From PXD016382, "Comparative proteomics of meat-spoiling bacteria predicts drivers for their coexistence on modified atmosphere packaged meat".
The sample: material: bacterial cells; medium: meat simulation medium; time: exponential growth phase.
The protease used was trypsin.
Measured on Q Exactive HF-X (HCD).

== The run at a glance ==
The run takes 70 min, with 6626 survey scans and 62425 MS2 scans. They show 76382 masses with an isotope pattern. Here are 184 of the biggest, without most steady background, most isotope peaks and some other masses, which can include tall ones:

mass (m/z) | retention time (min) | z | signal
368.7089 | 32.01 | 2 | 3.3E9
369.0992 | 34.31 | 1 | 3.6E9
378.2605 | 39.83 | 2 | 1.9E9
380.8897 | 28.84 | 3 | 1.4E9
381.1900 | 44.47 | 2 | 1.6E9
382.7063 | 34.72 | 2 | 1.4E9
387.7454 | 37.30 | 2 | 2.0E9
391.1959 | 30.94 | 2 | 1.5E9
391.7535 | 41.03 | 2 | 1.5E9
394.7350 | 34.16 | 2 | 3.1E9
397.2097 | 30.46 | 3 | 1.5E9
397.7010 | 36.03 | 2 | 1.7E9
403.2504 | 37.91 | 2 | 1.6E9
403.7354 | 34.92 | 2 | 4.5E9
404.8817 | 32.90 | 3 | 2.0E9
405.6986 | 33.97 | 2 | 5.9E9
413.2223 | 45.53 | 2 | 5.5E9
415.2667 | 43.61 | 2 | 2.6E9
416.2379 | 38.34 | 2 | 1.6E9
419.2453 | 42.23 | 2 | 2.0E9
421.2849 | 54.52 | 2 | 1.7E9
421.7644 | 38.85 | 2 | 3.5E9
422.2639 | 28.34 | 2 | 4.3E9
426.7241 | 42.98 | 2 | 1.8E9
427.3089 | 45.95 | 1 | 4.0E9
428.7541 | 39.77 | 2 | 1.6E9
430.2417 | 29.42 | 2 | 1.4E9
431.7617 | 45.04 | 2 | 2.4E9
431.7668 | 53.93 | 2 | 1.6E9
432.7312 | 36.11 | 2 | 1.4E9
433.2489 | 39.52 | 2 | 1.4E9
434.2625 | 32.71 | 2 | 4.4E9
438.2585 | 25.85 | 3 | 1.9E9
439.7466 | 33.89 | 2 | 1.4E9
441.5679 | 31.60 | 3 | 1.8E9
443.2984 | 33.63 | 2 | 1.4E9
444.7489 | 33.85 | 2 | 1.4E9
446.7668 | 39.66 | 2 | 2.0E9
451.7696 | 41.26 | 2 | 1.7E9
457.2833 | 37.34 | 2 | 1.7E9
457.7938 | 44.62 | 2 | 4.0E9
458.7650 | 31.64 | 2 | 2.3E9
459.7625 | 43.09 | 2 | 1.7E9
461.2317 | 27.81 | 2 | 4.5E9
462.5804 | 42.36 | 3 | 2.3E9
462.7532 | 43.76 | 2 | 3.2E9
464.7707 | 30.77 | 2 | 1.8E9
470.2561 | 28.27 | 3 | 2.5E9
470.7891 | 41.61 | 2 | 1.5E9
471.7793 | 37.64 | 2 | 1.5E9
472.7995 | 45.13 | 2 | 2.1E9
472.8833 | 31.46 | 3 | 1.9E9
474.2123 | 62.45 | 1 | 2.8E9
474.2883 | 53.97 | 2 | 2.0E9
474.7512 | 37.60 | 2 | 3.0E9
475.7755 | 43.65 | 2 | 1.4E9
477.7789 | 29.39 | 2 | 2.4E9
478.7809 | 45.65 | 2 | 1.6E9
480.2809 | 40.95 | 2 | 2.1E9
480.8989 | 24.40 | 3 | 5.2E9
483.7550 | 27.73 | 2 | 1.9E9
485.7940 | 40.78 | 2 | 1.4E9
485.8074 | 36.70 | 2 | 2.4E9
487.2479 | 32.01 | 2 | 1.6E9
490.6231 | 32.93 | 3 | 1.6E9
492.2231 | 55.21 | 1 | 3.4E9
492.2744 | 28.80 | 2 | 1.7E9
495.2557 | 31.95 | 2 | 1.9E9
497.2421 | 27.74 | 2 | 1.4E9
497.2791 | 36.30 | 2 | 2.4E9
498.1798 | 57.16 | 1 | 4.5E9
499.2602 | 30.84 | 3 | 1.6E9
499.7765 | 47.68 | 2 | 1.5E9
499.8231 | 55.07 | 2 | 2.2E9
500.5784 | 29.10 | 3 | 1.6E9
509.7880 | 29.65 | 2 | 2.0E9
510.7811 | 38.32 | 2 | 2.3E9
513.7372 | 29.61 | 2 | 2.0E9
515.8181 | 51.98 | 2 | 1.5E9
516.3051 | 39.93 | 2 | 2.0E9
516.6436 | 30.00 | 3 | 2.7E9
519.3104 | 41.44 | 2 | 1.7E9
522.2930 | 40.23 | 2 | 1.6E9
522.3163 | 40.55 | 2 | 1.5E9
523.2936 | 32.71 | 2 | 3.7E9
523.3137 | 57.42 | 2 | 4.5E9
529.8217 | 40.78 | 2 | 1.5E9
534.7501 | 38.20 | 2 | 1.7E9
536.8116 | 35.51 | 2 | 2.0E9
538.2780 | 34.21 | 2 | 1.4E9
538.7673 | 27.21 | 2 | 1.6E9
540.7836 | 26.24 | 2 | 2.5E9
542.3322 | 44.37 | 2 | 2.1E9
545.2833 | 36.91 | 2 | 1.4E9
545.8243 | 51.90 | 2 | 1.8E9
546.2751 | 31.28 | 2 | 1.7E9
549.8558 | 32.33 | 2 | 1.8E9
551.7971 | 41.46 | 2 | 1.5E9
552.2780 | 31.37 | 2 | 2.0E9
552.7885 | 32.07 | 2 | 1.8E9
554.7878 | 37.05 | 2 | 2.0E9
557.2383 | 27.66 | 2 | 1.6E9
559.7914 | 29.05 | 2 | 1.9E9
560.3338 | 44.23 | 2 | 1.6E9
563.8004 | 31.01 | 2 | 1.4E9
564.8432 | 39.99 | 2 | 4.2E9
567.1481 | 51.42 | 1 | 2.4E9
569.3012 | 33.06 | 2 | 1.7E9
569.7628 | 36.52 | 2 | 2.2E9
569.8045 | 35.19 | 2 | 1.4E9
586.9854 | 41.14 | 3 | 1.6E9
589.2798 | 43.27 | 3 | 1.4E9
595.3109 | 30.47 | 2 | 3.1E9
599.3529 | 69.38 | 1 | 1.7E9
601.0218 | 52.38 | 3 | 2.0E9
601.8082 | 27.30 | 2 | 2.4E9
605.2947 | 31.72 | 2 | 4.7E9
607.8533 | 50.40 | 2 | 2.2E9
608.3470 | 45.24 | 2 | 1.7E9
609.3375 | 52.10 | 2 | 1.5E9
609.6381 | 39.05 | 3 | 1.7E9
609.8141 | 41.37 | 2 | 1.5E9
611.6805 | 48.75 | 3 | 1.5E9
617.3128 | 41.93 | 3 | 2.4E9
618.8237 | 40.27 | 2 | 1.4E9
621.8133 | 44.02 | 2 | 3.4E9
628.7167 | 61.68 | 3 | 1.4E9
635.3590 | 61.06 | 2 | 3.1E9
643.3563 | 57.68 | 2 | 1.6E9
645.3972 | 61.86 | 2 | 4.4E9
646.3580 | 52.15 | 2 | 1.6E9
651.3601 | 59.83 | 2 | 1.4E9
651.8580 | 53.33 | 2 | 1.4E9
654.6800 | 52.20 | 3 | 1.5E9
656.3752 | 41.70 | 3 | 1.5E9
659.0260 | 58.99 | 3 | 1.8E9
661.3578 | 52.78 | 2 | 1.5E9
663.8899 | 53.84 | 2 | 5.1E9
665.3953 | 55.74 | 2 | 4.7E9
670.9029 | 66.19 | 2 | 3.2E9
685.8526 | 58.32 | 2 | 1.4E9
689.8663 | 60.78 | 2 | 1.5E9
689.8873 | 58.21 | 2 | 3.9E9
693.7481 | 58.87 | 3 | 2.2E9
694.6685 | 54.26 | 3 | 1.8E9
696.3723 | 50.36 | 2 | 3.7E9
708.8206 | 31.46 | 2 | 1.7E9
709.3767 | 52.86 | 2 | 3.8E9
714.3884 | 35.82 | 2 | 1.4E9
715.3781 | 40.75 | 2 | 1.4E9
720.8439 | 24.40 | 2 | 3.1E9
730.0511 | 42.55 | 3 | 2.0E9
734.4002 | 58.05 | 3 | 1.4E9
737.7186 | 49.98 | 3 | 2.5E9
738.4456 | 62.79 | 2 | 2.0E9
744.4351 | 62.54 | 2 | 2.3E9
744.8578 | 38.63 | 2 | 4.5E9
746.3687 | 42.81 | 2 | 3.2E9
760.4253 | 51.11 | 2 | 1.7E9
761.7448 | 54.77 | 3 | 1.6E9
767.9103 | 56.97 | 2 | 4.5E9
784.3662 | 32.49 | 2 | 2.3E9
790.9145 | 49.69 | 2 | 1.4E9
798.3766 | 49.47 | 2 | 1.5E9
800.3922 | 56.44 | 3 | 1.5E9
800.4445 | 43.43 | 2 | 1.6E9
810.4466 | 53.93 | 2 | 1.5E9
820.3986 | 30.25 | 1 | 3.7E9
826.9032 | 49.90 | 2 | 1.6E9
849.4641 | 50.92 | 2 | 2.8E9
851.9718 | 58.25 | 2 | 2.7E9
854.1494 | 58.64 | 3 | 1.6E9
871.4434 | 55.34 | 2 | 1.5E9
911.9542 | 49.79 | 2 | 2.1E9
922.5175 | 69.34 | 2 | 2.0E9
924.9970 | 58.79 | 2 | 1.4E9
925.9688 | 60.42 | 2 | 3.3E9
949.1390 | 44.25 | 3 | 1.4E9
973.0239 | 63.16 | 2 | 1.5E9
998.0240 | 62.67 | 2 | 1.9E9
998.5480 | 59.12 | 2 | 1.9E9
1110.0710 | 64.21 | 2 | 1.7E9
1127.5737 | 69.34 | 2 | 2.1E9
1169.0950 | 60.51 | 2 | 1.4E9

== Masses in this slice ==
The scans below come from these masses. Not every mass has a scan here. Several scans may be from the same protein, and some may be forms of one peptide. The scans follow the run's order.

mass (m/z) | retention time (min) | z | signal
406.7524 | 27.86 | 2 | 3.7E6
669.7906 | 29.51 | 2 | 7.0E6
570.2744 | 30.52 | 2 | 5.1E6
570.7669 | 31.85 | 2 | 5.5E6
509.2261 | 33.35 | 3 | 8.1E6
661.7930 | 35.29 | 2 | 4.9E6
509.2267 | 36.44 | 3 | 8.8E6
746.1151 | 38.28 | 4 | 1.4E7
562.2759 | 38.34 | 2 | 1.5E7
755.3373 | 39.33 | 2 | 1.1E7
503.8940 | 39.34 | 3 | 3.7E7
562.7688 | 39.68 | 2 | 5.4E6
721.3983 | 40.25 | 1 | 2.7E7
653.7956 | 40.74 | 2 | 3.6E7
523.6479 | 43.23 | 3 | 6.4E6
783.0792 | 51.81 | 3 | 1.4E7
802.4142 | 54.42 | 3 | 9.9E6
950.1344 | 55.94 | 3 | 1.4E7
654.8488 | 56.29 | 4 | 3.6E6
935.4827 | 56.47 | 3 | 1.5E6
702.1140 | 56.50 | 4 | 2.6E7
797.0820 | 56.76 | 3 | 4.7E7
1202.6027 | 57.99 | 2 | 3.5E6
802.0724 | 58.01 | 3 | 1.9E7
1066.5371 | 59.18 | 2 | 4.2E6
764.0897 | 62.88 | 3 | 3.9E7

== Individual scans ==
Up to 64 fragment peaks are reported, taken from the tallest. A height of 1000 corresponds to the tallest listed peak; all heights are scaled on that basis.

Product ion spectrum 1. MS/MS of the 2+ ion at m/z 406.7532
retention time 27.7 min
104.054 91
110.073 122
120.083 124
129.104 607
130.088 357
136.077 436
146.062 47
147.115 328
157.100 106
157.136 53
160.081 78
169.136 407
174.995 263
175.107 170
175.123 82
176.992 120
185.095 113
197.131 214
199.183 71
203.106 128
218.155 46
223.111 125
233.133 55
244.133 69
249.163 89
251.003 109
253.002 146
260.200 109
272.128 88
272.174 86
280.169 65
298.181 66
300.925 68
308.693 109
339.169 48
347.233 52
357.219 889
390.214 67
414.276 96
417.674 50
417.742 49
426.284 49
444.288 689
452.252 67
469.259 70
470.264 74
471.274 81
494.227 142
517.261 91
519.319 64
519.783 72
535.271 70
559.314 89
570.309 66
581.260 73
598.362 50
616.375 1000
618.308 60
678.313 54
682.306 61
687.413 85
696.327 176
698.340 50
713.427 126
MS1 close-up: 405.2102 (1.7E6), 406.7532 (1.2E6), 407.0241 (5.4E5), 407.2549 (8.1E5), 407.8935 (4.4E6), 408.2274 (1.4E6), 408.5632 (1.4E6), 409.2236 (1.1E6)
Assigned peaks:
y1 +K 147.115
y2 +I 260.200
y5 +GTT 519.319
y6 +P 616.375
y6(2+) 308.693
y7 +P 713.427
y7(2+) 357.219
b2 +VP 197.131
b5 +PGT 452.252
y1-H2O 129.104
y1-NH3 130.088
y4-H2O 444.288
y6-H2O 598.362
a2 169.136
int. TT-H2O 185.095
int. TT 203.106
int. PGTTI 470.264
Candidate: VPPGTTIK 99%

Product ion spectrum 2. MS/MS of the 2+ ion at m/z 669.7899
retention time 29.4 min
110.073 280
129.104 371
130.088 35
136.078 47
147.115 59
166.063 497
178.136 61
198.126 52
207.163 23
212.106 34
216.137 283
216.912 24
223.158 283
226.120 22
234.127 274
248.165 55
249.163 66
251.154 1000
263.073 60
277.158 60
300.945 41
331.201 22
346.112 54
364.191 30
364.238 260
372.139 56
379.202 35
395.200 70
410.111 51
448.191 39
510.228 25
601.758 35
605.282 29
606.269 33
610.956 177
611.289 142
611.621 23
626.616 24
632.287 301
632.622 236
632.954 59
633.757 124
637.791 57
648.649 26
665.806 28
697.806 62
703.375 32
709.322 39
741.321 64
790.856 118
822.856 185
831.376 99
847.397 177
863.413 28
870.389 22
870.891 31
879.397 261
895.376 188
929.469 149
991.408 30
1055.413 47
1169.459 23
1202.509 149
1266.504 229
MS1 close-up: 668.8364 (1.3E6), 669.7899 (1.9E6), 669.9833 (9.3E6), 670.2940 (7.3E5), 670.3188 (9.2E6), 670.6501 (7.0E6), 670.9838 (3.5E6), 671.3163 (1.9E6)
Assigned peaks:
y1 +K 147.115
y6 703.375
y8 +PE 929.469
b2 +M[Oxidation]D 263.073
b3 +M[Oxidation] 410.111
y1-H2O 129.104
y1-NH3 130.088
b3-CH4SO 346.112
precursor-CH4SO(2+) 637.791
Candidate: M[Oxidation]DM[Oxidation]PEAEENLK 90%
Probably co-isolated: IHLYSKPNC[Carbamidomethyl]PQC[Carbamidomethyl]DM[Oxidation]TK, charge 3, m/z 669.98; its peaks: y2 248.165, b2 251.154, b3 364.238, y3 395.200, y4 510.228, y7 895.376, y8 1055.413, y9 1169.459, y10 1266.504

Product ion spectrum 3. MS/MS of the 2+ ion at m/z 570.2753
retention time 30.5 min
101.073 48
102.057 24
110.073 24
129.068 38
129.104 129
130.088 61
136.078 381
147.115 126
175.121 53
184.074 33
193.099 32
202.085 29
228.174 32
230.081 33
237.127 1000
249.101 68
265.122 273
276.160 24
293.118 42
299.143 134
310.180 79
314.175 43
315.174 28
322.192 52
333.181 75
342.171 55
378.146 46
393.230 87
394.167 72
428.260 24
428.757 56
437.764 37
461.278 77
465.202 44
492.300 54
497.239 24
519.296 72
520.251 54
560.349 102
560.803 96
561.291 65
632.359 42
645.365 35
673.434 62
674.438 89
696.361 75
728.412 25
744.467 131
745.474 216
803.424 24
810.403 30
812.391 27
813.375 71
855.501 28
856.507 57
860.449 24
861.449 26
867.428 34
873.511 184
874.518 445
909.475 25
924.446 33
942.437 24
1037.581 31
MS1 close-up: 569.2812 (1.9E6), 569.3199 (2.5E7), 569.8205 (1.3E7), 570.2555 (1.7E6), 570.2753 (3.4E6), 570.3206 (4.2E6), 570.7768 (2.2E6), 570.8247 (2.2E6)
Assigned peaks:
y1 +R 175.121
y2 +F 322.192
y3 +A 393.230
y4 +V 492.300
y6 +GM[Oxidation] 696.361
y7 +N 810.403
y8 +G 867.428
y9 +G 924.446
b2 +AG 129.068
y6-CH4SO 632.359
y8-CH4SO 803.424
y9-CH4SO 860.449
y10-H2O(2+) 497.239
a2 101.073
y9-CH4SO+i 861.449
Candidate: AGSGGNGM[Oxidation]VAFR 90%
Probably co-isolated: TYEAIVKGEK, charge 2, m/z 569.32; its peaks: y1 147.115, b2 265.122, y2 276.160, y3 333.181, b3 394.167, y4 461.278, b4 465.202, y5 560.349, y6 673.434, y7 744.467, y8 873.511

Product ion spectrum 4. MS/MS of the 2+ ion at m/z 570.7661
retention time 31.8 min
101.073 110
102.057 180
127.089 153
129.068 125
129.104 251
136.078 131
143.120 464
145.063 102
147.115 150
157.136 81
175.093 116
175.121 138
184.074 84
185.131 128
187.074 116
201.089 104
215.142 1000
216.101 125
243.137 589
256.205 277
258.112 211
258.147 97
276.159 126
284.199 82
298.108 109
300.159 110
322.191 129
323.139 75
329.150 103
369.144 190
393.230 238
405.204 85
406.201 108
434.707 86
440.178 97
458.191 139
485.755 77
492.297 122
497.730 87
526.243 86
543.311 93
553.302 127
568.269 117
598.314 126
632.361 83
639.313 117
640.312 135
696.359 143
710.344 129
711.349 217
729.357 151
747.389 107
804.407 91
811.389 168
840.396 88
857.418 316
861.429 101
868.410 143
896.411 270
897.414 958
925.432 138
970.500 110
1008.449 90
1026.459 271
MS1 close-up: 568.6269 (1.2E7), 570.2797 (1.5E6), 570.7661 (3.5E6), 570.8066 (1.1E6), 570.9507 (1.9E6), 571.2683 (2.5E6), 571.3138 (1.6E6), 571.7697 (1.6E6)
Against scan 3, the neutral mass is about 0.98 Da heavier. Recurring here: scan 3's b2, y1, y2, y3, y4 and y6. Moved by the same mass: scan 3's y7 to 811.389, y8 to 868.410, y9 to 925.432.
Assigned peaks:
y1 +R 175.121
y2 +F 322.191
y3 +A 393.230
y4 +V 492.297
y6 +GM[Oxidation] 696.359
y7 +N[Deamidated] 811.389
y7(2+) 406.201
y8 +G 868.410
y8(2+) 434.707
y9 +G 925.432
b2 +AG 129.068
b3 +S 216.101
y6-CH4SO 632.361
y7-CH4SO 747.389
y8-CH4SO 804.407
y9-CH4SO 861.429
y10-H2O(2+) 497.730
y11-H2O(2+) 526.243
a2 101.073
Candidate: AGSGGN[Deamidated]GM[Oxidation]VAFR 99%

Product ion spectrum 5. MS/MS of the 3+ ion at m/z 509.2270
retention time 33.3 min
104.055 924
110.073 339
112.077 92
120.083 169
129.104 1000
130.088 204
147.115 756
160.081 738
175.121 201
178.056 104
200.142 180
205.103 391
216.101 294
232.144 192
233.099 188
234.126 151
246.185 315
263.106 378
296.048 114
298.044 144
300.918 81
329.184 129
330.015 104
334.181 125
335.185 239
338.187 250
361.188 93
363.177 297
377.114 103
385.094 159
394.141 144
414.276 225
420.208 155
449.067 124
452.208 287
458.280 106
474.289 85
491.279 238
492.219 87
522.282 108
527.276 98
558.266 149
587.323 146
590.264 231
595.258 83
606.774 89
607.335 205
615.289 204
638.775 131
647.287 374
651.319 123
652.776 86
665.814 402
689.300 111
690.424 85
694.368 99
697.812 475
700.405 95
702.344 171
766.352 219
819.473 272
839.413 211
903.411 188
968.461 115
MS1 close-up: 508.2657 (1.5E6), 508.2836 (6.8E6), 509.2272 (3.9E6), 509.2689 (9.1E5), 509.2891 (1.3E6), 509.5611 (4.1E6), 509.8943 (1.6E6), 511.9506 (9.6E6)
Assigned peaks:
y1 +R 175.121
y4 +SIM[Oxidation] 522.282
y5 +E 651.319
y6 +D 766.352
y7 +H 903.411
y7(2+) 452.208
y9(2+) +FE 590.264
y10(2+) +N 647.287
y11(2+) +T 697.812
b2 +MT 233.099
y4-CH4SO 458.280
y5-CH4SO 587.323
y7-CH4SO 839.413
y7-CH4SO(2+) 420.208
y8-CH4SO 968.461
y9-CH4SO(2+) 558.266
y10-CH4SO(2+) 615.289
y10-NH3(2+) 638.775
y11-CH4SO(2+) 665.814
y11-NH3(2+) 689.300
a2 205.103
int. TNFE 492.219
imm(M) 104.055
imm(H) 110.073
imm(F) 120.083
Candidate: MTNFEHDESIM[Oxidation]R 99%

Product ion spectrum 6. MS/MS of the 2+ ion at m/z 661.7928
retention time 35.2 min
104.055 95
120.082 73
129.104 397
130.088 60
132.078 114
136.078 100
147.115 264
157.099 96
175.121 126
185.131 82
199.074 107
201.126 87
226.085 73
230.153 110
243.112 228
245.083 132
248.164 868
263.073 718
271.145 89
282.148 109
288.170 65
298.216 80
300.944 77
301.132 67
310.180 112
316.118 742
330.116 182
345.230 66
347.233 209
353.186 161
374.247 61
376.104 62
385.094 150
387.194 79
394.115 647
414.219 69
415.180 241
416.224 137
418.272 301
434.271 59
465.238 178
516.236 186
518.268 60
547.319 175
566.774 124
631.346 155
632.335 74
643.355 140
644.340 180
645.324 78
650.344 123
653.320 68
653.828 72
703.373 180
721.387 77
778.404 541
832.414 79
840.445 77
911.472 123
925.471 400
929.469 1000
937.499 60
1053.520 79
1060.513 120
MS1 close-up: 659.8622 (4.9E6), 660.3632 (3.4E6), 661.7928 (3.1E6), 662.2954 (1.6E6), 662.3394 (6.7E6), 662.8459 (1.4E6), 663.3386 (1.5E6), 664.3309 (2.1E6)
Against scan 2, the neutral mass is about 15.99 Da lighter. Shared peaks include scan 2's b2, y1, y6 and y8. Moved by the same mass: that scan's b3 to 394.115.
Assigned peaks:
y1 +K 147.115
y3 +NL 374.247
y5 +EE 632.335
y6 +A 703.373
y7 +E 832.414
y8 +P 929.469
y8(2+) 465.238
y9 +M 1060.513
b2 +M[Oxidation]D 263.073
b3 +M 394.115
y1-H2O 129.104
y1-NH3 130.088
b2-CH4SO 199.074
b3-CH4SO 330.116
b3-H2O 376.104
imm(M) 104.055
Candidate: M[Oxidation]DMPEAEENLK 99%
Probably co-isolated: GVNQFGATDTSVK, charge 2, m/z 662.34; its peaks: b2 157.099, b3 271.145, y6 650.344, y7 721.387, y8 778.404, y9 925.471

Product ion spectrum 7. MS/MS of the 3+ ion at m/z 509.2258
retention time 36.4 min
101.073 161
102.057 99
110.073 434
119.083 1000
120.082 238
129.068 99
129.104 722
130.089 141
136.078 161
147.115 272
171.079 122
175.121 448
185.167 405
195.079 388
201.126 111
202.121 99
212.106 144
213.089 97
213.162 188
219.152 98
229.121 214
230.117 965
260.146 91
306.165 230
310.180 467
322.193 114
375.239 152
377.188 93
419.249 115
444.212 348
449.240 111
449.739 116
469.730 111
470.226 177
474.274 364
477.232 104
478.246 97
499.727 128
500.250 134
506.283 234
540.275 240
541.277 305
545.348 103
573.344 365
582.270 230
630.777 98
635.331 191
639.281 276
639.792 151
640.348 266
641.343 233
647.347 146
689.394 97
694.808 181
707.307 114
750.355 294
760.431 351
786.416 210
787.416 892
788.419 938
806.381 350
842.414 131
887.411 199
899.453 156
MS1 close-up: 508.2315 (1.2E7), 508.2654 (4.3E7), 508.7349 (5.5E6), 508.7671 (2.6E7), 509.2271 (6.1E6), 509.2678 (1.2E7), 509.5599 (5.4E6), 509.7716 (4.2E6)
Assigned peaks:
y1 +R 175.121
y2 +M 306.165
y3 +I 419.249
y4 +S 506.283
y5 +E 635.331
y6 +D 750.355
y7 +H 887.411
y7(2+) 444.212
y9(2+) +FE 582.270
y8-H2O(2+) 499.727
y10-NH3(2+) 630.777
imm(E) 102.057
imm(H) 110.073
imm(F) 120.082
Candidate: M[Oxidation]TNFEHDESIMR 99%

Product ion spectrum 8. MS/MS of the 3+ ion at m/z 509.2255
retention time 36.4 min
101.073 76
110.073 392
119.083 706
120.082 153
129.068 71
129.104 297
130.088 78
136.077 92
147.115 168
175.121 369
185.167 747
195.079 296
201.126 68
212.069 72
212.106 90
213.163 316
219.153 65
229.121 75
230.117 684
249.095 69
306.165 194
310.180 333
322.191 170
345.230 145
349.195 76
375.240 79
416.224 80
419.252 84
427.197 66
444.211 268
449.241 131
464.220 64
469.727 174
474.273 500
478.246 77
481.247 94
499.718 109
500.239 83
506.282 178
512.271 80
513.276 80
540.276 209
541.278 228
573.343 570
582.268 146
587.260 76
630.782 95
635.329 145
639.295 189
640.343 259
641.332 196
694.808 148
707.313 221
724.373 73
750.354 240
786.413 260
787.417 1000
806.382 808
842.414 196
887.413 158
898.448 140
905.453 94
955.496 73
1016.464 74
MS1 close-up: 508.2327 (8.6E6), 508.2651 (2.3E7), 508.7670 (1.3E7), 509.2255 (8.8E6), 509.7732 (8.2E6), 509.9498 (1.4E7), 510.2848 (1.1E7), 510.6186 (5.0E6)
The same precursor as scan 7 and at about the same time. Recurring here: scan 7's y2, y3, y4, y5, y6, y7, y7(2+) and y9(2+).
Assigned peaks:
y1 +R 175.121
y2 +M 306.165
y3 +I 419.252
y4 +S 506.282
y5 +E 635.329
y6 +D 750.354
y7 +H 887.413
y7(2+) 444.211
y8 +E 1016.464
y9(2+) +F 582.268
y10(2+) +N 639.295
b2 +M[Oxidation]T 249.095
y10-NH3(2+) 630.782
imm(H) 110.073
imm(F) 120.082
Candidate: M[Oxidation]TNFEHDESIMR 99%
Probably co-isolated: LVVNEDMAK, charge 2, m/z 509.77; its peaks: y1 147.115, b2 213.163, y3 349.195, y6 707.313, y7 806.382, y8 905.453

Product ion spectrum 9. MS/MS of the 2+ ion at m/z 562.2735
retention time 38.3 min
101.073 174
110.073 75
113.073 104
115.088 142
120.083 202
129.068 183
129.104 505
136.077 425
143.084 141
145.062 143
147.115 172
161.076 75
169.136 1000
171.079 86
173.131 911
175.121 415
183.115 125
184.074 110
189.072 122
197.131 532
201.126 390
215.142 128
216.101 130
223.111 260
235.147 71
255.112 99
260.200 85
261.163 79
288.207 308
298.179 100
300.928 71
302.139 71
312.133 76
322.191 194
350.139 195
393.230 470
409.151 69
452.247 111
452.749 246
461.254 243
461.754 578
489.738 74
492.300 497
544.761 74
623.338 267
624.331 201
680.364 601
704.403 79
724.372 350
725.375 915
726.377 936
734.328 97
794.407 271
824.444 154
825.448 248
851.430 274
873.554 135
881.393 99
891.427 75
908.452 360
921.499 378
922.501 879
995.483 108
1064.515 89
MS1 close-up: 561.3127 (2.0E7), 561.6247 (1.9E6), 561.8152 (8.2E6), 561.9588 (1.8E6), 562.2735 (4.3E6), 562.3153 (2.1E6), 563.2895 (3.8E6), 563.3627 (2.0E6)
Compared with scan 3, the neutral mass is about 16.00 Da lighter. Recurring here: that scan's b2, y1, y2, y3 and y4. Moved by the same mass: that scan's y6 to 680.364, y7 to 794.407, y8 to 851.430, y9 to 908.452.
Assigned peaks:
y1 +R 175.121
y2 +F 322.191
y3 +A 393.230
y4 +V 492.300
y5 +M 623.338
y6 +G 680.364
y7 +N 794.407
y8 +G 851.430
y9 +G 908.452
y10 +S 995.483
b2 +AG 129.068
b3 +S 216.101
y9-NH3 891.427
y10-NH3(2+) 489.738
b4-H2O 255.112
b5-H2O 312.133
a2 101.073
imm(F) 120.083
Candidate: AGSGGNGMVAFR 90%

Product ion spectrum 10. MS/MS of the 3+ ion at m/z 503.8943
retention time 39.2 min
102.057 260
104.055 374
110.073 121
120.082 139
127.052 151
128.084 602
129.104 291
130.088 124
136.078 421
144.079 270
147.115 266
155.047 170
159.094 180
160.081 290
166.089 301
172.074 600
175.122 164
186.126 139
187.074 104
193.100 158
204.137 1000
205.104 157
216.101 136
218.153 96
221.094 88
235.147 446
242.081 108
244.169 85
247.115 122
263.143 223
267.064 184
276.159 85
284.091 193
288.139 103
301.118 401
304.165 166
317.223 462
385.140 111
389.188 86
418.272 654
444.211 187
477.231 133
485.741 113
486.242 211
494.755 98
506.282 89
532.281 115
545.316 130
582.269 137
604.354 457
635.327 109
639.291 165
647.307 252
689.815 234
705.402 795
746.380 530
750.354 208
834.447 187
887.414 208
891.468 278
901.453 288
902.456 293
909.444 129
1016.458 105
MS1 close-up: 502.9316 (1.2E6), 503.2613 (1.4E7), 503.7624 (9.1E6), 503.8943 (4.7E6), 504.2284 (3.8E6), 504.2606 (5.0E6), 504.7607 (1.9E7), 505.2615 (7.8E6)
Relative to scan 8, the neutral mass is about 15.99 Da lighter. The peaks in common include scan 8's y4, y5, y6, y7, y7(2+), y8, y9(2+) and y10(2+).
Assigned peaks:
y1 +R 175.122
y4 +SIM 506.282
y5 +E 635.327
y6 +D 750.354
y7 +H 887.414
y7(2+) 444.211
y8 +E 1016.458
y9(2+) +F 582.269
y10(2+) +N 639.291
y11(2+) +T 689.815
a2 205.104
imm(E) 102.057
imm(M) 104.055
imm(H) 110.073
imm(F) 120.082
Candidate: MTNFEHDESIMR 99%
Probably co-isolated: NGETWTIGK, charge 2, m/z 503.26; its peaks: y1 147.115, b2 172.074, y2 204.137, b3 301.118, y3 317.223, y4 418.272, y5 604.354, y6 705.402, y7 834.447, y8 891.468

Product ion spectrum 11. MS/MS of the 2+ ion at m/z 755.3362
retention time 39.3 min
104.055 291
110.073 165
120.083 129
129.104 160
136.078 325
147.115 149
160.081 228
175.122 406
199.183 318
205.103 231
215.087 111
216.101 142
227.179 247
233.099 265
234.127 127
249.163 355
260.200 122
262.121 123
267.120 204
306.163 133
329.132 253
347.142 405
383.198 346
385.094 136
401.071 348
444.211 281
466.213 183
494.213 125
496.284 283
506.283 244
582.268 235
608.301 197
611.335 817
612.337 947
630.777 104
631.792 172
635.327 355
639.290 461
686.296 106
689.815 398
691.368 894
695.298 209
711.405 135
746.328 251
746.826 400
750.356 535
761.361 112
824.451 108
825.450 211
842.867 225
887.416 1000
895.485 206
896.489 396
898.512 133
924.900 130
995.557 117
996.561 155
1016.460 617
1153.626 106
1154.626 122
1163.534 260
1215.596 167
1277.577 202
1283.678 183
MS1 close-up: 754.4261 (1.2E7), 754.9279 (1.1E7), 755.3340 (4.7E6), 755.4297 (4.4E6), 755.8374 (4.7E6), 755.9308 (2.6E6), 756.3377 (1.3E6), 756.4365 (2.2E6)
Same neutral mass as scan 10, in a different charge state and at about the same time. Recurring here: scan 10's y5, y6, y7, y7(2+), y8, y9(2+), y10(2+) and y11(2+).
Assigned peaks:
y1 +R 175.122
y2 +M 306.163
y4 +SI 506.283
y5 +E 635.327
y6 +D 750.356
y7 +H 887.416
y7(2+) 444.211
y8 +E 1016.460
y9 +F 1163.534
y9(2+) 582.268
y10 +N 1277.577
y10(2+) 639.290
y11(2+) +T 689.815
b2 +MT 233.099
b3 +N 347.142
b4 +F 494.213
y10-NH3(2+) 630.777
b2-H2O 215.087
b3-H2O 329.132
a2 205.103
precursor-H2O(2+) 746.328
precursor-NH3(2+) 746.826
int. TN 216.101
int. NF-CO 234.127
int. NF 262.121
imm(M) 104.055
imm(H) 110.073
imm(F) 120.083
Candidate: MTNFEHDESIMR 99%

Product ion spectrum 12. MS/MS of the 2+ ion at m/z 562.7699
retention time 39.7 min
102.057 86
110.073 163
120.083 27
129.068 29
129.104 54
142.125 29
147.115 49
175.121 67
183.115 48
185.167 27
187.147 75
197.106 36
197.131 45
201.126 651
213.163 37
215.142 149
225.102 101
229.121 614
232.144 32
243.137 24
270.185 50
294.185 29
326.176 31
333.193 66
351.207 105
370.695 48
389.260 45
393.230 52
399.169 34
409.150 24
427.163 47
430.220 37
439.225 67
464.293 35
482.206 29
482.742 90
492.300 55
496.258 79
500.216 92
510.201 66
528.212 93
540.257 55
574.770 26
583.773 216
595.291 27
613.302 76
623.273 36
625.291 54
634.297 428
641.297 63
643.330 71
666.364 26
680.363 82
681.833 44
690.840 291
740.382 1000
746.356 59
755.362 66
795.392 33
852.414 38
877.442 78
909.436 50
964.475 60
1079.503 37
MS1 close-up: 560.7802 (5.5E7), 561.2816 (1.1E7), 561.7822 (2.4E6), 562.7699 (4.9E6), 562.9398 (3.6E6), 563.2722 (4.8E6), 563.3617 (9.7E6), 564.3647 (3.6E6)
Relative to scan 9, this peptide measures about 0.99 Da heavier. The peaks in common include scan 9's b2, y1, y3, y4 and y6. Shifted by that mass: scan 9's y7 to 795.392, y8 to 852.414, y9 to 909.436.
Assigned peaks:
y1 +R 175.121
y3 +AF 393.230
y4 +V 492.300
y6 +GM 680.363
y7 +N[Deamidated] 795.392
y8 +G 852.414
y9 +G 909.436
b2 +AG 129.068
b6-H2O 427.163
imm(F) 120.083
Candidate: AGSGGN[Deamidated]GMVAFR 90%

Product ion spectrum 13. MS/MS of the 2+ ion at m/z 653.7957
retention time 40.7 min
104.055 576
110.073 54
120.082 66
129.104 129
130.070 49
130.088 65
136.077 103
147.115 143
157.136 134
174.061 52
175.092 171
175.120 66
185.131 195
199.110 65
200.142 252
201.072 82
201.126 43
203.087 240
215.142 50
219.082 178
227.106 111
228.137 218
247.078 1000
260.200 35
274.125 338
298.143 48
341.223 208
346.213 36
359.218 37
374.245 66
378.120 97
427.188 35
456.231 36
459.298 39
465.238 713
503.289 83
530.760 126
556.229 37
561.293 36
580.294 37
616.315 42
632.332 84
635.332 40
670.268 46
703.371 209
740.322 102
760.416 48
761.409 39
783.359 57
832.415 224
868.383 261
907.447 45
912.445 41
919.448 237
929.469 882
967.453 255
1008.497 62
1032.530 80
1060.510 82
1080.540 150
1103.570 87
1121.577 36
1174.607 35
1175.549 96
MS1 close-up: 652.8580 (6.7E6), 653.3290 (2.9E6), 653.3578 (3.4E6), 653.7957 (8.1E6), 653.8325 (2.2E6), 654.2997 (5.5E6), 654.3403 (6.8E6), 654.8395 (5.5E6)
Relative to scan 6, the neutral mass is about 15.99 Da lighter. The peaks in common include that scan's y1, y3, y5, y6, y7, y8, y8(2+) and y9. Shifted by that mass: scan 6's b2 to 247.078, b3 to 378.120.
Assigned peaks:
y1 +K 147.115
y2 +L 260.200
y3 +N 374.245
y4 +E 503.289
y5 +E 632.332
y6 +A 703.371
y7 +E 832.415
y8 +P 929.469
y8(2+) 465.238
y9 +M 1060.510
y9(2+) 530.760
y10 +D 1175.549
b2 +MD 247.078
b3 +M 378.120
y1-H2O 129.104
y1-NH3 130.088
y8-NH3 912.445
y8-H2O(2+) 456.231
a2 219.082
int. PE-CO 199.110
int. NL-CO 200.142
int. PE 227.106
int. NL 228.137
int. PEA 298.143
int. PEAE 427.188
int. PEAEE 556.229
imm(M) 104.055
Candidate: MDMPEAEENLK 99%
Probably co-isolated: MAALSDEELQAK, charge 2, m/z 653.33; its peaks: b2 203.087, b3 274.125, y3 346.213, y4 459.298, y8 919.448, y9 1032.530, y10 1103.570, y11 1174.607

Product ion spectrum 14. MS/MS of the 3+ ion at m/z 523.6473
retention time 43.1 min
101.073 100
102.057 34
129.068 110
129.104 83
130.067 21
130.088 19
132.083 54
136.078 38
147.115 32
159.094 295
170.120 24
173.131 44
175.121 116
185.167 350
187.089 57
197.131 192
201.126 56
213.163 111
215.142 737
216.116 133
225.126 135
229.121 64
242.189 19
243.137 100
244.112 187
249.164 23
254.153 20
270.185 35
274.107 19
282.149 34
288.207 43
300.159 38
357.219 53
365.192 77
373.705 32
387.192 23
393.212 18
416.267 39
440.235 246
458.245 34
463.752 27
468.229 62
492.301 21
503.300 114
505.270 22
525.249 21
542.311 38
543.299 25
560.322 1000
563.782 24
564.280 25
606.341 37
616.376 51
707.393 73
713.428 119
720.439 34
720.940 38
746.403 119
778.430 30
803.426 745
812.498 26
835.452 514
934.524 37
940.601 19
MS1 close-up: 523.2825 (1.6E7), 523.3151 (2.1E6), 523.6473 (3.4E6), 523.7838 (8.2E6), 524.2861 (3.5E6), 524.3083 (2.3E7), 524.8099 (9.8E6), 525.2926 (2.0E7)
Assigned peaks:
y1 +K 147.115
y6 616.376
y7 +P 713.428
y7(2+) 357.219
y8 +V 812.498
y9 +K 940.601
y14(2+) 720.439
b2 +GA 129.068
y1-H2O 129.104
y1-NH3 130.088
y2-H2O 242.189
a2 101.073
y14(2+)+i 720.940
Candidate: GAGDTIIKVPPGTTIK selected as M+1 85%

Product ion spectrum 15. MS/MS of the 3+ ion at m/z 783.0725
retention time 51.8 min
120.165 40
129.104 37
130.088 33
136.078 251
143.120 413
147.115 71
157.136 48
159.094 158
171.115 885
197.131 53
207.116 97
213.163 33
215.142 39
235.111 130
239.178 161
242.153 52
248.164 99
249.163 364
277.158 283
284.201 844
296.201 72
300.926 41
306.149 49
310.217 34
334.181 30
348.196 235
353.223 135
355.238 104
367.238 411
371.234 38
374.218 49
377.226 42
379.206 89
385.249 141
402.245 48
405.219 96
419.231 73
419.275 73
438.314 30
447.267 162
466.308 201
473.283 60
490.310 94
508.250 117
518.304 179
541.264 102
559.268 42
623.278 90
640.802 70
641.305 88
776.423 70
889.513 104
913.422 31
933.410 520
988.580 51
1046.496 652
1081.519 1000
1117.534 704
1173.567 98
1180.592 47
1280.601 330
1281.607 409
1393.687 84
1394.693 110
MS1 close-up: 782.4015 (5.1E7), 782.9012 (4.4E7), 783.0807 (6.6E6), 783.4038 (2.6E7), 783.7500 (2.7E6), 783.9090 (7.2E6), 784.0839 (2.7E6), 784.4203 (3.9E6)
Assigned peaks:
y1 +K 147.115
y7 776.423
y8 +L 889.513
y9 +V 988.580
b11 1173.567
y1-H2O 129.104
y1-NH3 130.088
y3-H2O 371.234
a3 306.149
imm(W) 159.094
Candidate: GFEITRDPDAAWVLSGDKLEK 90%

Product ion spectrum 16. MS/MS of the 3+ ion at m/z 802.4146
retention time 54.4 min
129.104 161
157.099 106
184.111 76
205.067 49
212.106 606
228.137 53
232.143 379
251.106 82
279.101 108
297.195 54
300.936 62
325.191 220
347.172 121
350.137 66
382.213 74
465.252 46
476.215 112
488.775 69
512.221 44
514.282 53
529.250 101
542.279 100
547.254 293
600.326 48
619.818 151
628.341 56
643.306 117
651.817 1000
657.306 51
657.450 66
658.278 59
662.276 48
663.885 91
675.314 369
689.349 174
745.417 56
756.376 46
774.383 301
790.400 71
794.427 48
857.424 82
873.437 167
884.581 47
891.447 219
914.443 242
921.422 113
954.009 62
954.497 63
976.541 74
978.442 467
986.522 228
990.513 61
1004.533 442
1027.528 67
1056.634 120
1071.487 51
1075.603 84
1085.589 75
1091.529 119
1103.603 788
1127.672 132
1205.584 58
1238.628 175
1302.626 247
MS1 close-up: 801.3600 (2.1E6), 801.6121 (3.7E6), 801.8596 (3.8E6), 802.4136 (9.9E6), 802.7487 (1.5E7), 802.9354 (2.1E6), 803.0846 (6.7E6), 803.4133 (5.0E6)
Assigned peaks:
y2 +GR 232.143
y3 +D 347.172
y4 +E 476.215
y5 +A 547.254
y6 +Q 675.314
y7 +V 774.383
y8 +M[Oxidation] 921.422
y9 +G 978.442
y10 +L 1091.529
y11 +N 1205.584
y12 +P 1302.626
y12(2+) 651.817
b5 542.279
b6 +F 689.349
b7 +T 790.400
b8 +T 891.447
b9 +L 1004.533
b10 +V 1103.603
y6-H2O 657.306
y7-H2O 756.376
y8-CH4SO 857.424
y9-CH4SO 914.443
y10-CH4SO 1027.528
y12-CH4SO 1238.628
y12-CH4SO(2+) 619.818
y12-NH3(2+) 643.306
b8-H2O 873.437
b9-H2O 986.522
b10-H2O 1085.589
a5 514.282
a9 976.541
a10 1075.603
int. PN-CO 184.111
int. GM[Oxidation] 205.067
int. PN 212.106
int. NL 228.137
int. PNL 325.191
int. PNLG 382.213
int. PNLGM[Oxidation] 529.250
Candidate: IGAYHFTTLVPNLGM[Oxidation]VQAEDGR 99%

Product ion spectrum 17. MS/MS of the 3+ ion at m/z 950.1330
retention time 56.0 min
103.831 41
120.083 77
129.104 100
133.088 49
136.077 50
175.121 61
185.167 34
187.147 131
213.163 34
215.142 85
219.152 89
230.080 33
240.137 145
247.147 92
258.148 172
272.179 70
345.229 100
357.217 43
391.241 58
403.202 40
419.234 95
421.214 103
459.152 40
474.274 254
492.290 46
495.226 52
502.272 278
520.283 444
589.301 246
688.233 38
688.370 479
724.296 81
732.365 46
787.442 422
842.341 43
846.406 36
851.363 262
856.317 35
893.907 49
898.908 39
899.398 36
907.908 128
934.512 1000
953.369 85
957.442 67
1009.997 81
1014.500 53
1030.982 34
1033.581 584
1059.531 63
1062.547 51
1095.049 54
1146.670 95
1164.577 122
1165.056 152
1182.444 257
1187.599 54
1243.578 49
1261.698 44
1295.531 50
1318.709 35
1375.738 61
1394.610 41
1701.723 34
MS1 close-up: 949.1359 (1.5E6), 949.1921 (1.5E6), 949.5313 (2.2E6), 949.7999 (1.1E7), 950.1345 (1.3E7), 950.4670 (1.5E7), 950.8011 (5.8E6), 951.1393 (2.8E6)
Assigned peaks:
y1 +R 175.121
y3 +GL 345.229
y4 +E 474.274
y5 +D 589.301
y6 +V 688.370
y7 +V 787.442
y8 +F 934.512
y9 +V 1033.581
y10 +I 1146.670
y11 +D 1261.698
y12 +G 1318.709
y13 +G 1375.738
b2 +EK 258.148
b3 +Y 421.214
b4 +V 520.283
b6 +PD 732.365
b8 +GG 846.406
b10 +PA 1014.500
b13 +GGD 1243.578
b19 1701.723
b19(2+) 851.363
b20(2+) +I 907.908
b21(2+) +V 957.442
b22(2+) +F 1030.982
b2-H2O 240.137
b3-H2O 403.202
b4-H2O 502.272
b20-H2O(2+) 898.908
b20-NH3(2+) 899.398
a4 492.290
int. IV-CO 185.167
int. IV 213.163
int. VF-CO 219.152
int. DGG 230.080
int. VF 247.147
int. KYV 391.241
int. PDGGPA 495.226
imm(F) 120.083
imm(Y) 136.077
Candidate: EKYVPDGGPAGGDGGDGGDIVFVVDEGLR selected as M+1 99%

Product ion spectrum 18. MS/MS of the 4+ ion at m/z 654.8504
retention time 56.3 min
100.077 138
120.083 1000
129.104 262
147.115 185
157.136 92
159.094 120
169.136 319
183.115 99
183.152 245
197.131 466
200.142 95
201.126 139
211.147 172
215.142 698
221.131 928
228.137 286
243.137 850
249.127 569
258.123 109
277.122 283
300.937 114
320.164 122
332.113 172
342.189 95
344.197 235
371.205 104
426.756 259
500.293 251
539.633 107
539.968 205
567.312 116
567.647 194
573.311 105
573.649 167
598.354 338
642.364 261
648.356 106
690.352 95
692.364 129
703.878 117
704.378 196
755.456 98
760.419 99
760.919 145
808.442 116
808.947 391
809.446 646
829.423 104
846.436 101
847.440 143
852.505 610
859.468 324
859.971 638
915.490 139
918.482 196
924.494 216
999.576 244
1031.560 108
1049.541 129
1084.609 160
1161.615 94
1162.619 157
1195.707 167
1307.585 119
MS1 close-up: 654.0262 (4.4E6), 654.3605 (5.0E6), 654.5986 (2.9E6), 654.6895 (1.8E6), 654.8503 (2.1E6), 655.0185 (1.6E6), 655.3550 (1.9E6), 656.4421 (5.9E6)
Assigned peaks:
y1 +K 147.115
y3 +SH 371.205
y6 +SAI 642.364
y7 +I 755.456
y8 +P 852.505
y8(2+) 426.756
y9 +F 999.576
y9(2+) 500.293
y11 +PV 1195.707
y11(2+) 598.354
b2 +LN 228.137
b8 829.423
b12 1307.585
y1-H2O 129.104
y14-H2O(2+) 760.919
a2 200.142
int. TDD 332.113
imm(F) 120.083
Candidate: LNAGKTDEFTDDIPVFPISAISHK selected as M+1 90%

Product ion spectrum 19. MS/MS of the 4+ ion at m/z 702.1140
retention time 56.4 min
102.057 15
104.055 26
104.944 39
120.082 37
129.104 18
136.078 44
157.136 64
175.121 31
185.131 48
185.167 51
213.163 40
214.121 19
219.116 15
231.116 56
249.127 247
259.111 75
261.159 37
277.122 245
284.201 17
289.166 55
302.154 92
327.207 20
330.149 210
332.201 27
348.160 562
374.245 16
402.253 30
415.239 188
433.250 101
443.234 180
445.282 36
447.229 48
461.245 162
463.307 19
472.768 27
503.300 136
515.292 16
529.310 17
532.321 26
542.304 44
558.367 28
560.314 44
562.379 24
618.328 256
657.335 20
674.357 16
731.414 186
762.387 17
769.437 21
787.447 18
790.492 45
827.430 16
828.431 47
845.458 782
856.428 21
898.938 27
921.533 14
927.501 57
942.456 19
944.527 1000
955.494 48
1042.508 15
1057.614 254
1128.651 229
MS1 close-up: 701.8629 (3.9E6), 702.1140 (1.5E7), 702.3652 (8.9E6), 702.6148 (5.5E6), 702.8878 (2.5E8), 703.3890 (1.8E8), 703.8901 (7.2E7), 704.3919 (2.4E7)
Assigned peaks:
y2 +NK 261.159
y3 +I 374.245
y4 +A 445.282
y5 +L 558.367
y13(2+) 762.387
y16(2+) +GSE 898.938
y17(2+) +S 942.456
b2 +VI 213.163
b4 +LH 463.307
b5 +V 562.379
b7 +ID 790.492
b8 +M 921.533
b19(2+) 1042.508
y1-H2O 129.104
a2 185.167
imm(E) 102.057
imm(M) 104.055
imm(F) 120.082
imm(Y) 136.078
Candidate: VILHVIDMSGSEGRDPFDDYLAINK selected as M+1 90%

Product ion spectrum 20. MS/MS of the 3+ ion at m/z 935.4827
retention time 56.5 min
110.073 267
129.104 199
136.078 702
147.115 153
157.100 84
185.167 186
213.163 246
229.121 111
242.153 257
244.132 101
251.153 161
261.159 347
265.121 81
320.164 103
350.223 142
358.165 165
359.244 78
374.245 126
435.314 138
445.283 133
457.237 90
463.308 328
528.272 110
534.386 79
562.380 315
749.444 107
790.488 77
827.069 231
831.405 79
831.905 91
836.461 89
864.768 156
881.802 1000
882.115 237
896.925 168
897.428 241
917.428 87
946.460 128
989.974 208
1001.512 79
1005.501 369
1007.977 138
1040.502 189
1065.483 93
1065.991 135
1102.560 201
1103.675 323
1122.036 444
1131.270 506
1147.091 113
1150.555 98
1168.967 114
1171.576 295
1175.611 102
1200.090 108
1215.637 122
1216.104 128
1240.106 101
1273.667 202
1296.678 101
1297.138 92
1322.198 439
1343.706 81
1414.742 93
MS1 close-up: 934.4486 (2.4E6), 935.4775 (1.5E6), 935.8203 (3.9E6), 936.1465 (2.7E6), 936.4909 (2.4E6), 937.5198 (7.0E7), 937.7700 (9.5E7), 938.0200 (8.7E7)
Assigned peaks:
y1 +K 147.115
y2 +N 261.159
y3 +I 374.245
y4 +A 445.283
y7 +DYL 836.461
y18(2+) 1007.977
y19(2+) +D 1065.483
y20(2+) +I 1122.036
y22(2+) +HV 1240.106
y22(3+) 827.069
y23(3+) +L 864.768
b2 +VI 213.163
b4 +LH 463.308
b5 +V 562.380
b7 +ID 790.488
b22(2+) 1216.104
y1-H2O 129.104
y2-NH3 244.132
b21-H2O(2+) 1171.576
a2 185.167
a4 435.314
a5 534.386
int. LHV 350.223
imm(H) 110.073
imm(Y) 136.078
y19(2+)+i 1065.991
Candidate: VILHVIDMSGSEGRDPFDDYLAINK 90%

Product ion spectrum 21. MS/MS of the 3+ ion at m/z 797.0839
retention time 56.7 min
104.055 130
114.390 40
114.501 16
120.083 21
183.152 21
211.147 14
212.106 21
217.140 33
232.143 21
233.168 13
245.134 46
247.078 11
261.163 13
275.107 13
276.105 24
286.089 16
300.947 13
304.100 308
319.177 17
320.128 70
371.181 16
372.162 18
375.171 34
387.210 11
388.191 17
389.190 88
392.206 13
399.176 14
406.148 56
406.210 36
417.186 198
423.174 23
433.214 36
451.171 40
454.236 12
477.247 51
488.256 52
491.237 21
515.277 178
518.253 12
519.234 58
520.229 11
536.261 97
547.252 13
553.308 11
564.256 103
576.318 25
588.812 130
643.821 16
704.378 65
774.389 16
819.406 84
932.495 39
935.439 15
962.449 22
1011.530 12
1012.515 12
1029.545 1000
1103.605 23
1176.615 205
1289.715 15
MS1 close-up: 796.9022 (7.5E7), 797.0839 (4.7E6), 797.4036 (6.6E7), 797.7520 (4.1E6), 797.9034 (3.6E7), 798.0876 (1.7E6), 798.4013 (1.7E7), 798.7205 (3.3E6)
Compared with scan 16, this peptide measures about 15.99 Da lighter. The peaks in common include scan 16's b10, y2, y5 and y7. Moved by the same mass, divided by the ion's charge: that scan's y9 to 962.449, y12(2+) to 643.821.
Assigned peaks:
y2 +GR 232.143
y5 +AED 547.252
y7 +VQ 774.389
y9 +GM 962.449
y12(2+) +PNL 643.821
b10 1103.605
b4-H2O 387.210
imm(M) 104.055
imm(F) 120.083
Candidate: IGAYHFTTLVPNLGMVQAEDGR 60%
Probably co-isolated: GDMLFPIDQVASSGR, charge 2, m/z 796.90; its peaks: b3 304.100, y3 319.177, y4 406.210, b4 417.186, y5 477.247, b5 564.256, y6 576.318, y7 704.378, y8 819.406, y9 932.495, y10 1029.545, y11 1176.615

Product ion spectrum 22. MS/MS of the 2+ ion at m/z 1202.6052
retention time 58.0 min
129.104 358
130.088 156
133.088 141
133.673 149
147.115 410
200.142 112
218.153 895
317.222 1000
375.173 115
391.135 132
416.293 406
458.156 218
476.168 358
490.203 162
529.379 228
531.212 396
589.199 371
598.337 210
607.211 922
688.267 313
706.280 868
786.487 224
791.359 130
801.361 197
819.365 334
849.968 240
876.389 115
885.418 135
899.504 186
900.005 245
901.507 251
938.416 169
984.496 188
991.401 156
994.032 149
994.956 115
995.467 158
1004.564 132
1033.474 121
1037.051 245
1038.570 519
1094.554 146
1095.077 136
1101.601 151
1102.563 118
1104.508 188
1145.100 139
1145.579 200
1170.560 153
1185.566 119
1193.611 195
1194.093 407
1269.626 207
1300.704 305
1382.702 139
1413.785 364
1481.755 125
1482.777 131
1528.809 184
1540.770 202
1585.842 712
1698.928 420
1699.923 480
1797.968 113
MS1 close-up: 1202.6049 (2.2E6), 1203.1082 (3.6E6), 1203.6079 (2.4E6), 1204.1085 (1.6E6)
Assigned peaks:
y1 +K 147.115
y2 +A 218.153
y3 +V 317.222
y4 +V 416.293
y5 +L 529.379
y7 +QE 786.487
y8 +D 901.507
y9 +H 1038.570
y11 +VY 1300.704
y12 +L 1413.785
y13 +D 1528.809
y14 +G 1585.842
y15 +L 1698.928
y15(2+) 849.968
y16(2+) +V 899.504
y19(2+) +SGM 1037.051
y21(2+) +TD 1145.100
b5 476.168
b6 +M 607.211
b7 +V 706.280
b8 +L 819.365
b9 +G 876.389
b11 +DL 1104.508
b17(2+) 938.416
b18(2+) +L 994.956
y1-H2O 129.104
y1-NH3 130.088
y2-H2O 200.142
b5-H2O 458.156
b6-H2O 589.199
b7-H2O 688.267
b8-H2O 801.361
b12-H2O 1185.566
precursor-NH3(2+) 1194.093
int. SGMV 375.173
int. DSGM 391.135
y16(2+)+i 900.005
y15+i 1699.923
Candidate: DTDSGMVLGDLVYHDQELVVAK 99%

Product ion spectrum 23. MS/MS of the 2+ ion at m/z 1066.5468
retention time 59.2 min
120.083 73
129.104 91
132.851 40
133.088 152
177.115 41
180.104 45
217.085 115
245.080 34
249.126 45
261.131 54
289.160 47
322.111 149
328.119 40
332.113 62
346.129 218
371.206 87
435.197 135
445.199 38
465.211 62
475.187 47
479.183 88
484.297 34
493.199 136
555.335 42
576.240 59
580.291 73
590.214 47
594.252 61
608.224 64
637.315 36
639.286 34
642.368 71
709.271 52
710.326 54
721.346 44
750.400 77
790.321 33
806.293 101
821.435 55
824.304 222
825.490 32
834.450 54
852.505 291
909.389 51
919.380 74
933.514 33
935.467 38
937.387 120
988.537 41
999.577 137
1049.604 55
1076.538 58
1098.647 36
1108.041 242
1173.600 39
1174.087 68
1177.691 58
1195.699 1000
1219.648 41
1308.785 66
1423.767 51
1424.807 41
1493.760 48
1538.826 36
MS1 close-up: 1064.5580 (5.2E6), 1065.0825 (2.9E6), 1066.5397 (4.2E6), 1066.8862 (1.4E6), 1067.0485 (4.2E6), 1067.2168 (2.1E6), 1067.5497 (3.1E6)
Assigned peaks:
y3 +SHK 371.206
y4 +I 484.297
y5 +A 555.335
y6 +S 642.368
y8 +PI 852.505
y9 +F 999.577
y10 +V 1098.647
y11 +P 1195.699
y12 +I 1308.785
y14 +DD 1538.826
b2 +TD 217.085
b3 +E 346.129
b4 +F 493.199
b5 +T 594.252
b6 +D 709.271
b7 +D 824.304
b8 +I 937.387
y1-H2O 129.104
y11-H2O 1177.691
b3-H2O 328.119
b4-H2O 475.187
b5-H2O 576.240
b7-H2O 806.293
b8-H2O 919.380
int. DE 245.080
int. FT 249.126
int. TDD 332.113
int. TDDI 445.199
int. FTDD 479.183
imm(F) 120.083
Candidate: TDEFTDDIPVFPISAISHK 99%

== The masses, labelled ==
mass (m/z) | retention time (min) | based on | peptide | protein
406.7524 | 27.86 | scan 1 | VPPGTTIK | obgE
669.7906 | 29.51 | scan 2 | M[Oxidation]DM[Oxidation]PEAEENLK | obgE
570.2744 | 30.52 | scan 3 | AGSGGNGM[Oxidation]VAFR | obgE
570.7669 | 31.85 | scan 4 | AGSGGN[Deamidated]GM[Oxidation]VAFR | obgE
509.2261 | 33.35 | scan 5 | MTNFEHDESIM[Oxidation]R | obgE
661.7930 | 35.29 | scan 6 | M[Oxidation]DMPEAEENLK | obgE
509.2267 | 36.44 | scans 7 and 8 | M[Oxidation]TNFEHDESIMR | obgE
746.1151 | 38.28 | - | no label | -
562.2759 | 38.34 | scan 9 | AGSGGNGMVAFR | obgE
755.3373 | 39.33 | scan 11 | MTNFEHDESIMR | obgE
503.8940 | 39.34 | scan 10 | MTNFEHDESIMR | obgE
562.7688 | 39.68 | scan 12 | AGSGGN[Deamidated]GMVAFR | obgE
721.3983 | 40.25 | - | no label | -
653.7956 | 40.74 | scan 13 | MDMPEAEENLK | obgE
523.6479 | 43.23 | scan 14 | GAGDTIIKVPPGTTIK selected as M+1 | obgE
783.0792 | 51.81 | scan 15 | GFEITRDPDAAWVLSGDKLEK | obgE
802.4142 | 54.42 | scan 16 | IGAYHFTTLVPNLGM[Oxidation]VQAEDGR | obgE
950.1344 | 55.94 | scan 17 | EKYVPDGGPAGGDGGDGGDIVFVVDEGLR selected as M+1 | obgE
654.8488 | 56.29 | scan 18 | LNAGKTDEFTDDIPVFPISAISHK selected as M+1 | obgE
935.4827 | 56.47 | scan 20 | VILHVIDMSGSEGRDPFDDYLAINK | obgE
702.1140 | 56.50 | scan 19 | VILHVIDMSGSEGRDPFDDYLAINK selected as M+1 | obgE
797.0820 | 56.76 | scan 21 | IGAYHFTTLVPNLGMVQAEDGR (uncertain) | obgE, if the peptide is right
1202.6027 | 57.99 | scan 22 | DTDSGMVLGDLVYHDQELVVAK | obgE
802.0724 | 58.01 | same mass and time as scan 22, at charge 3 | DTDSGMVLGDLVYHDQELVVAK | obgE
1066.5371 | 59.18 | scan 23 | TDEFTDDIPVFPISAISHK | obgE
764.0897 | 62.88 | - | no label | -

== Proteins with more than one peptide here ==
- Scans 1, 2, 3, 4, 5, 6, 7, 8, 9, 10, 11, 12, 13, 14, 15, 16, 17, 18, 19, 20, 22 and 23: 12 peptides of GTPase Obg (obgE, A0AAW9JWZ7). These scans cover residues 12-23, 25-53, 81-118, 185-206, 239-263, 284-294, 300-323, 364-384 and 388-399 of its 435 residues. Scan 21 may belong here too.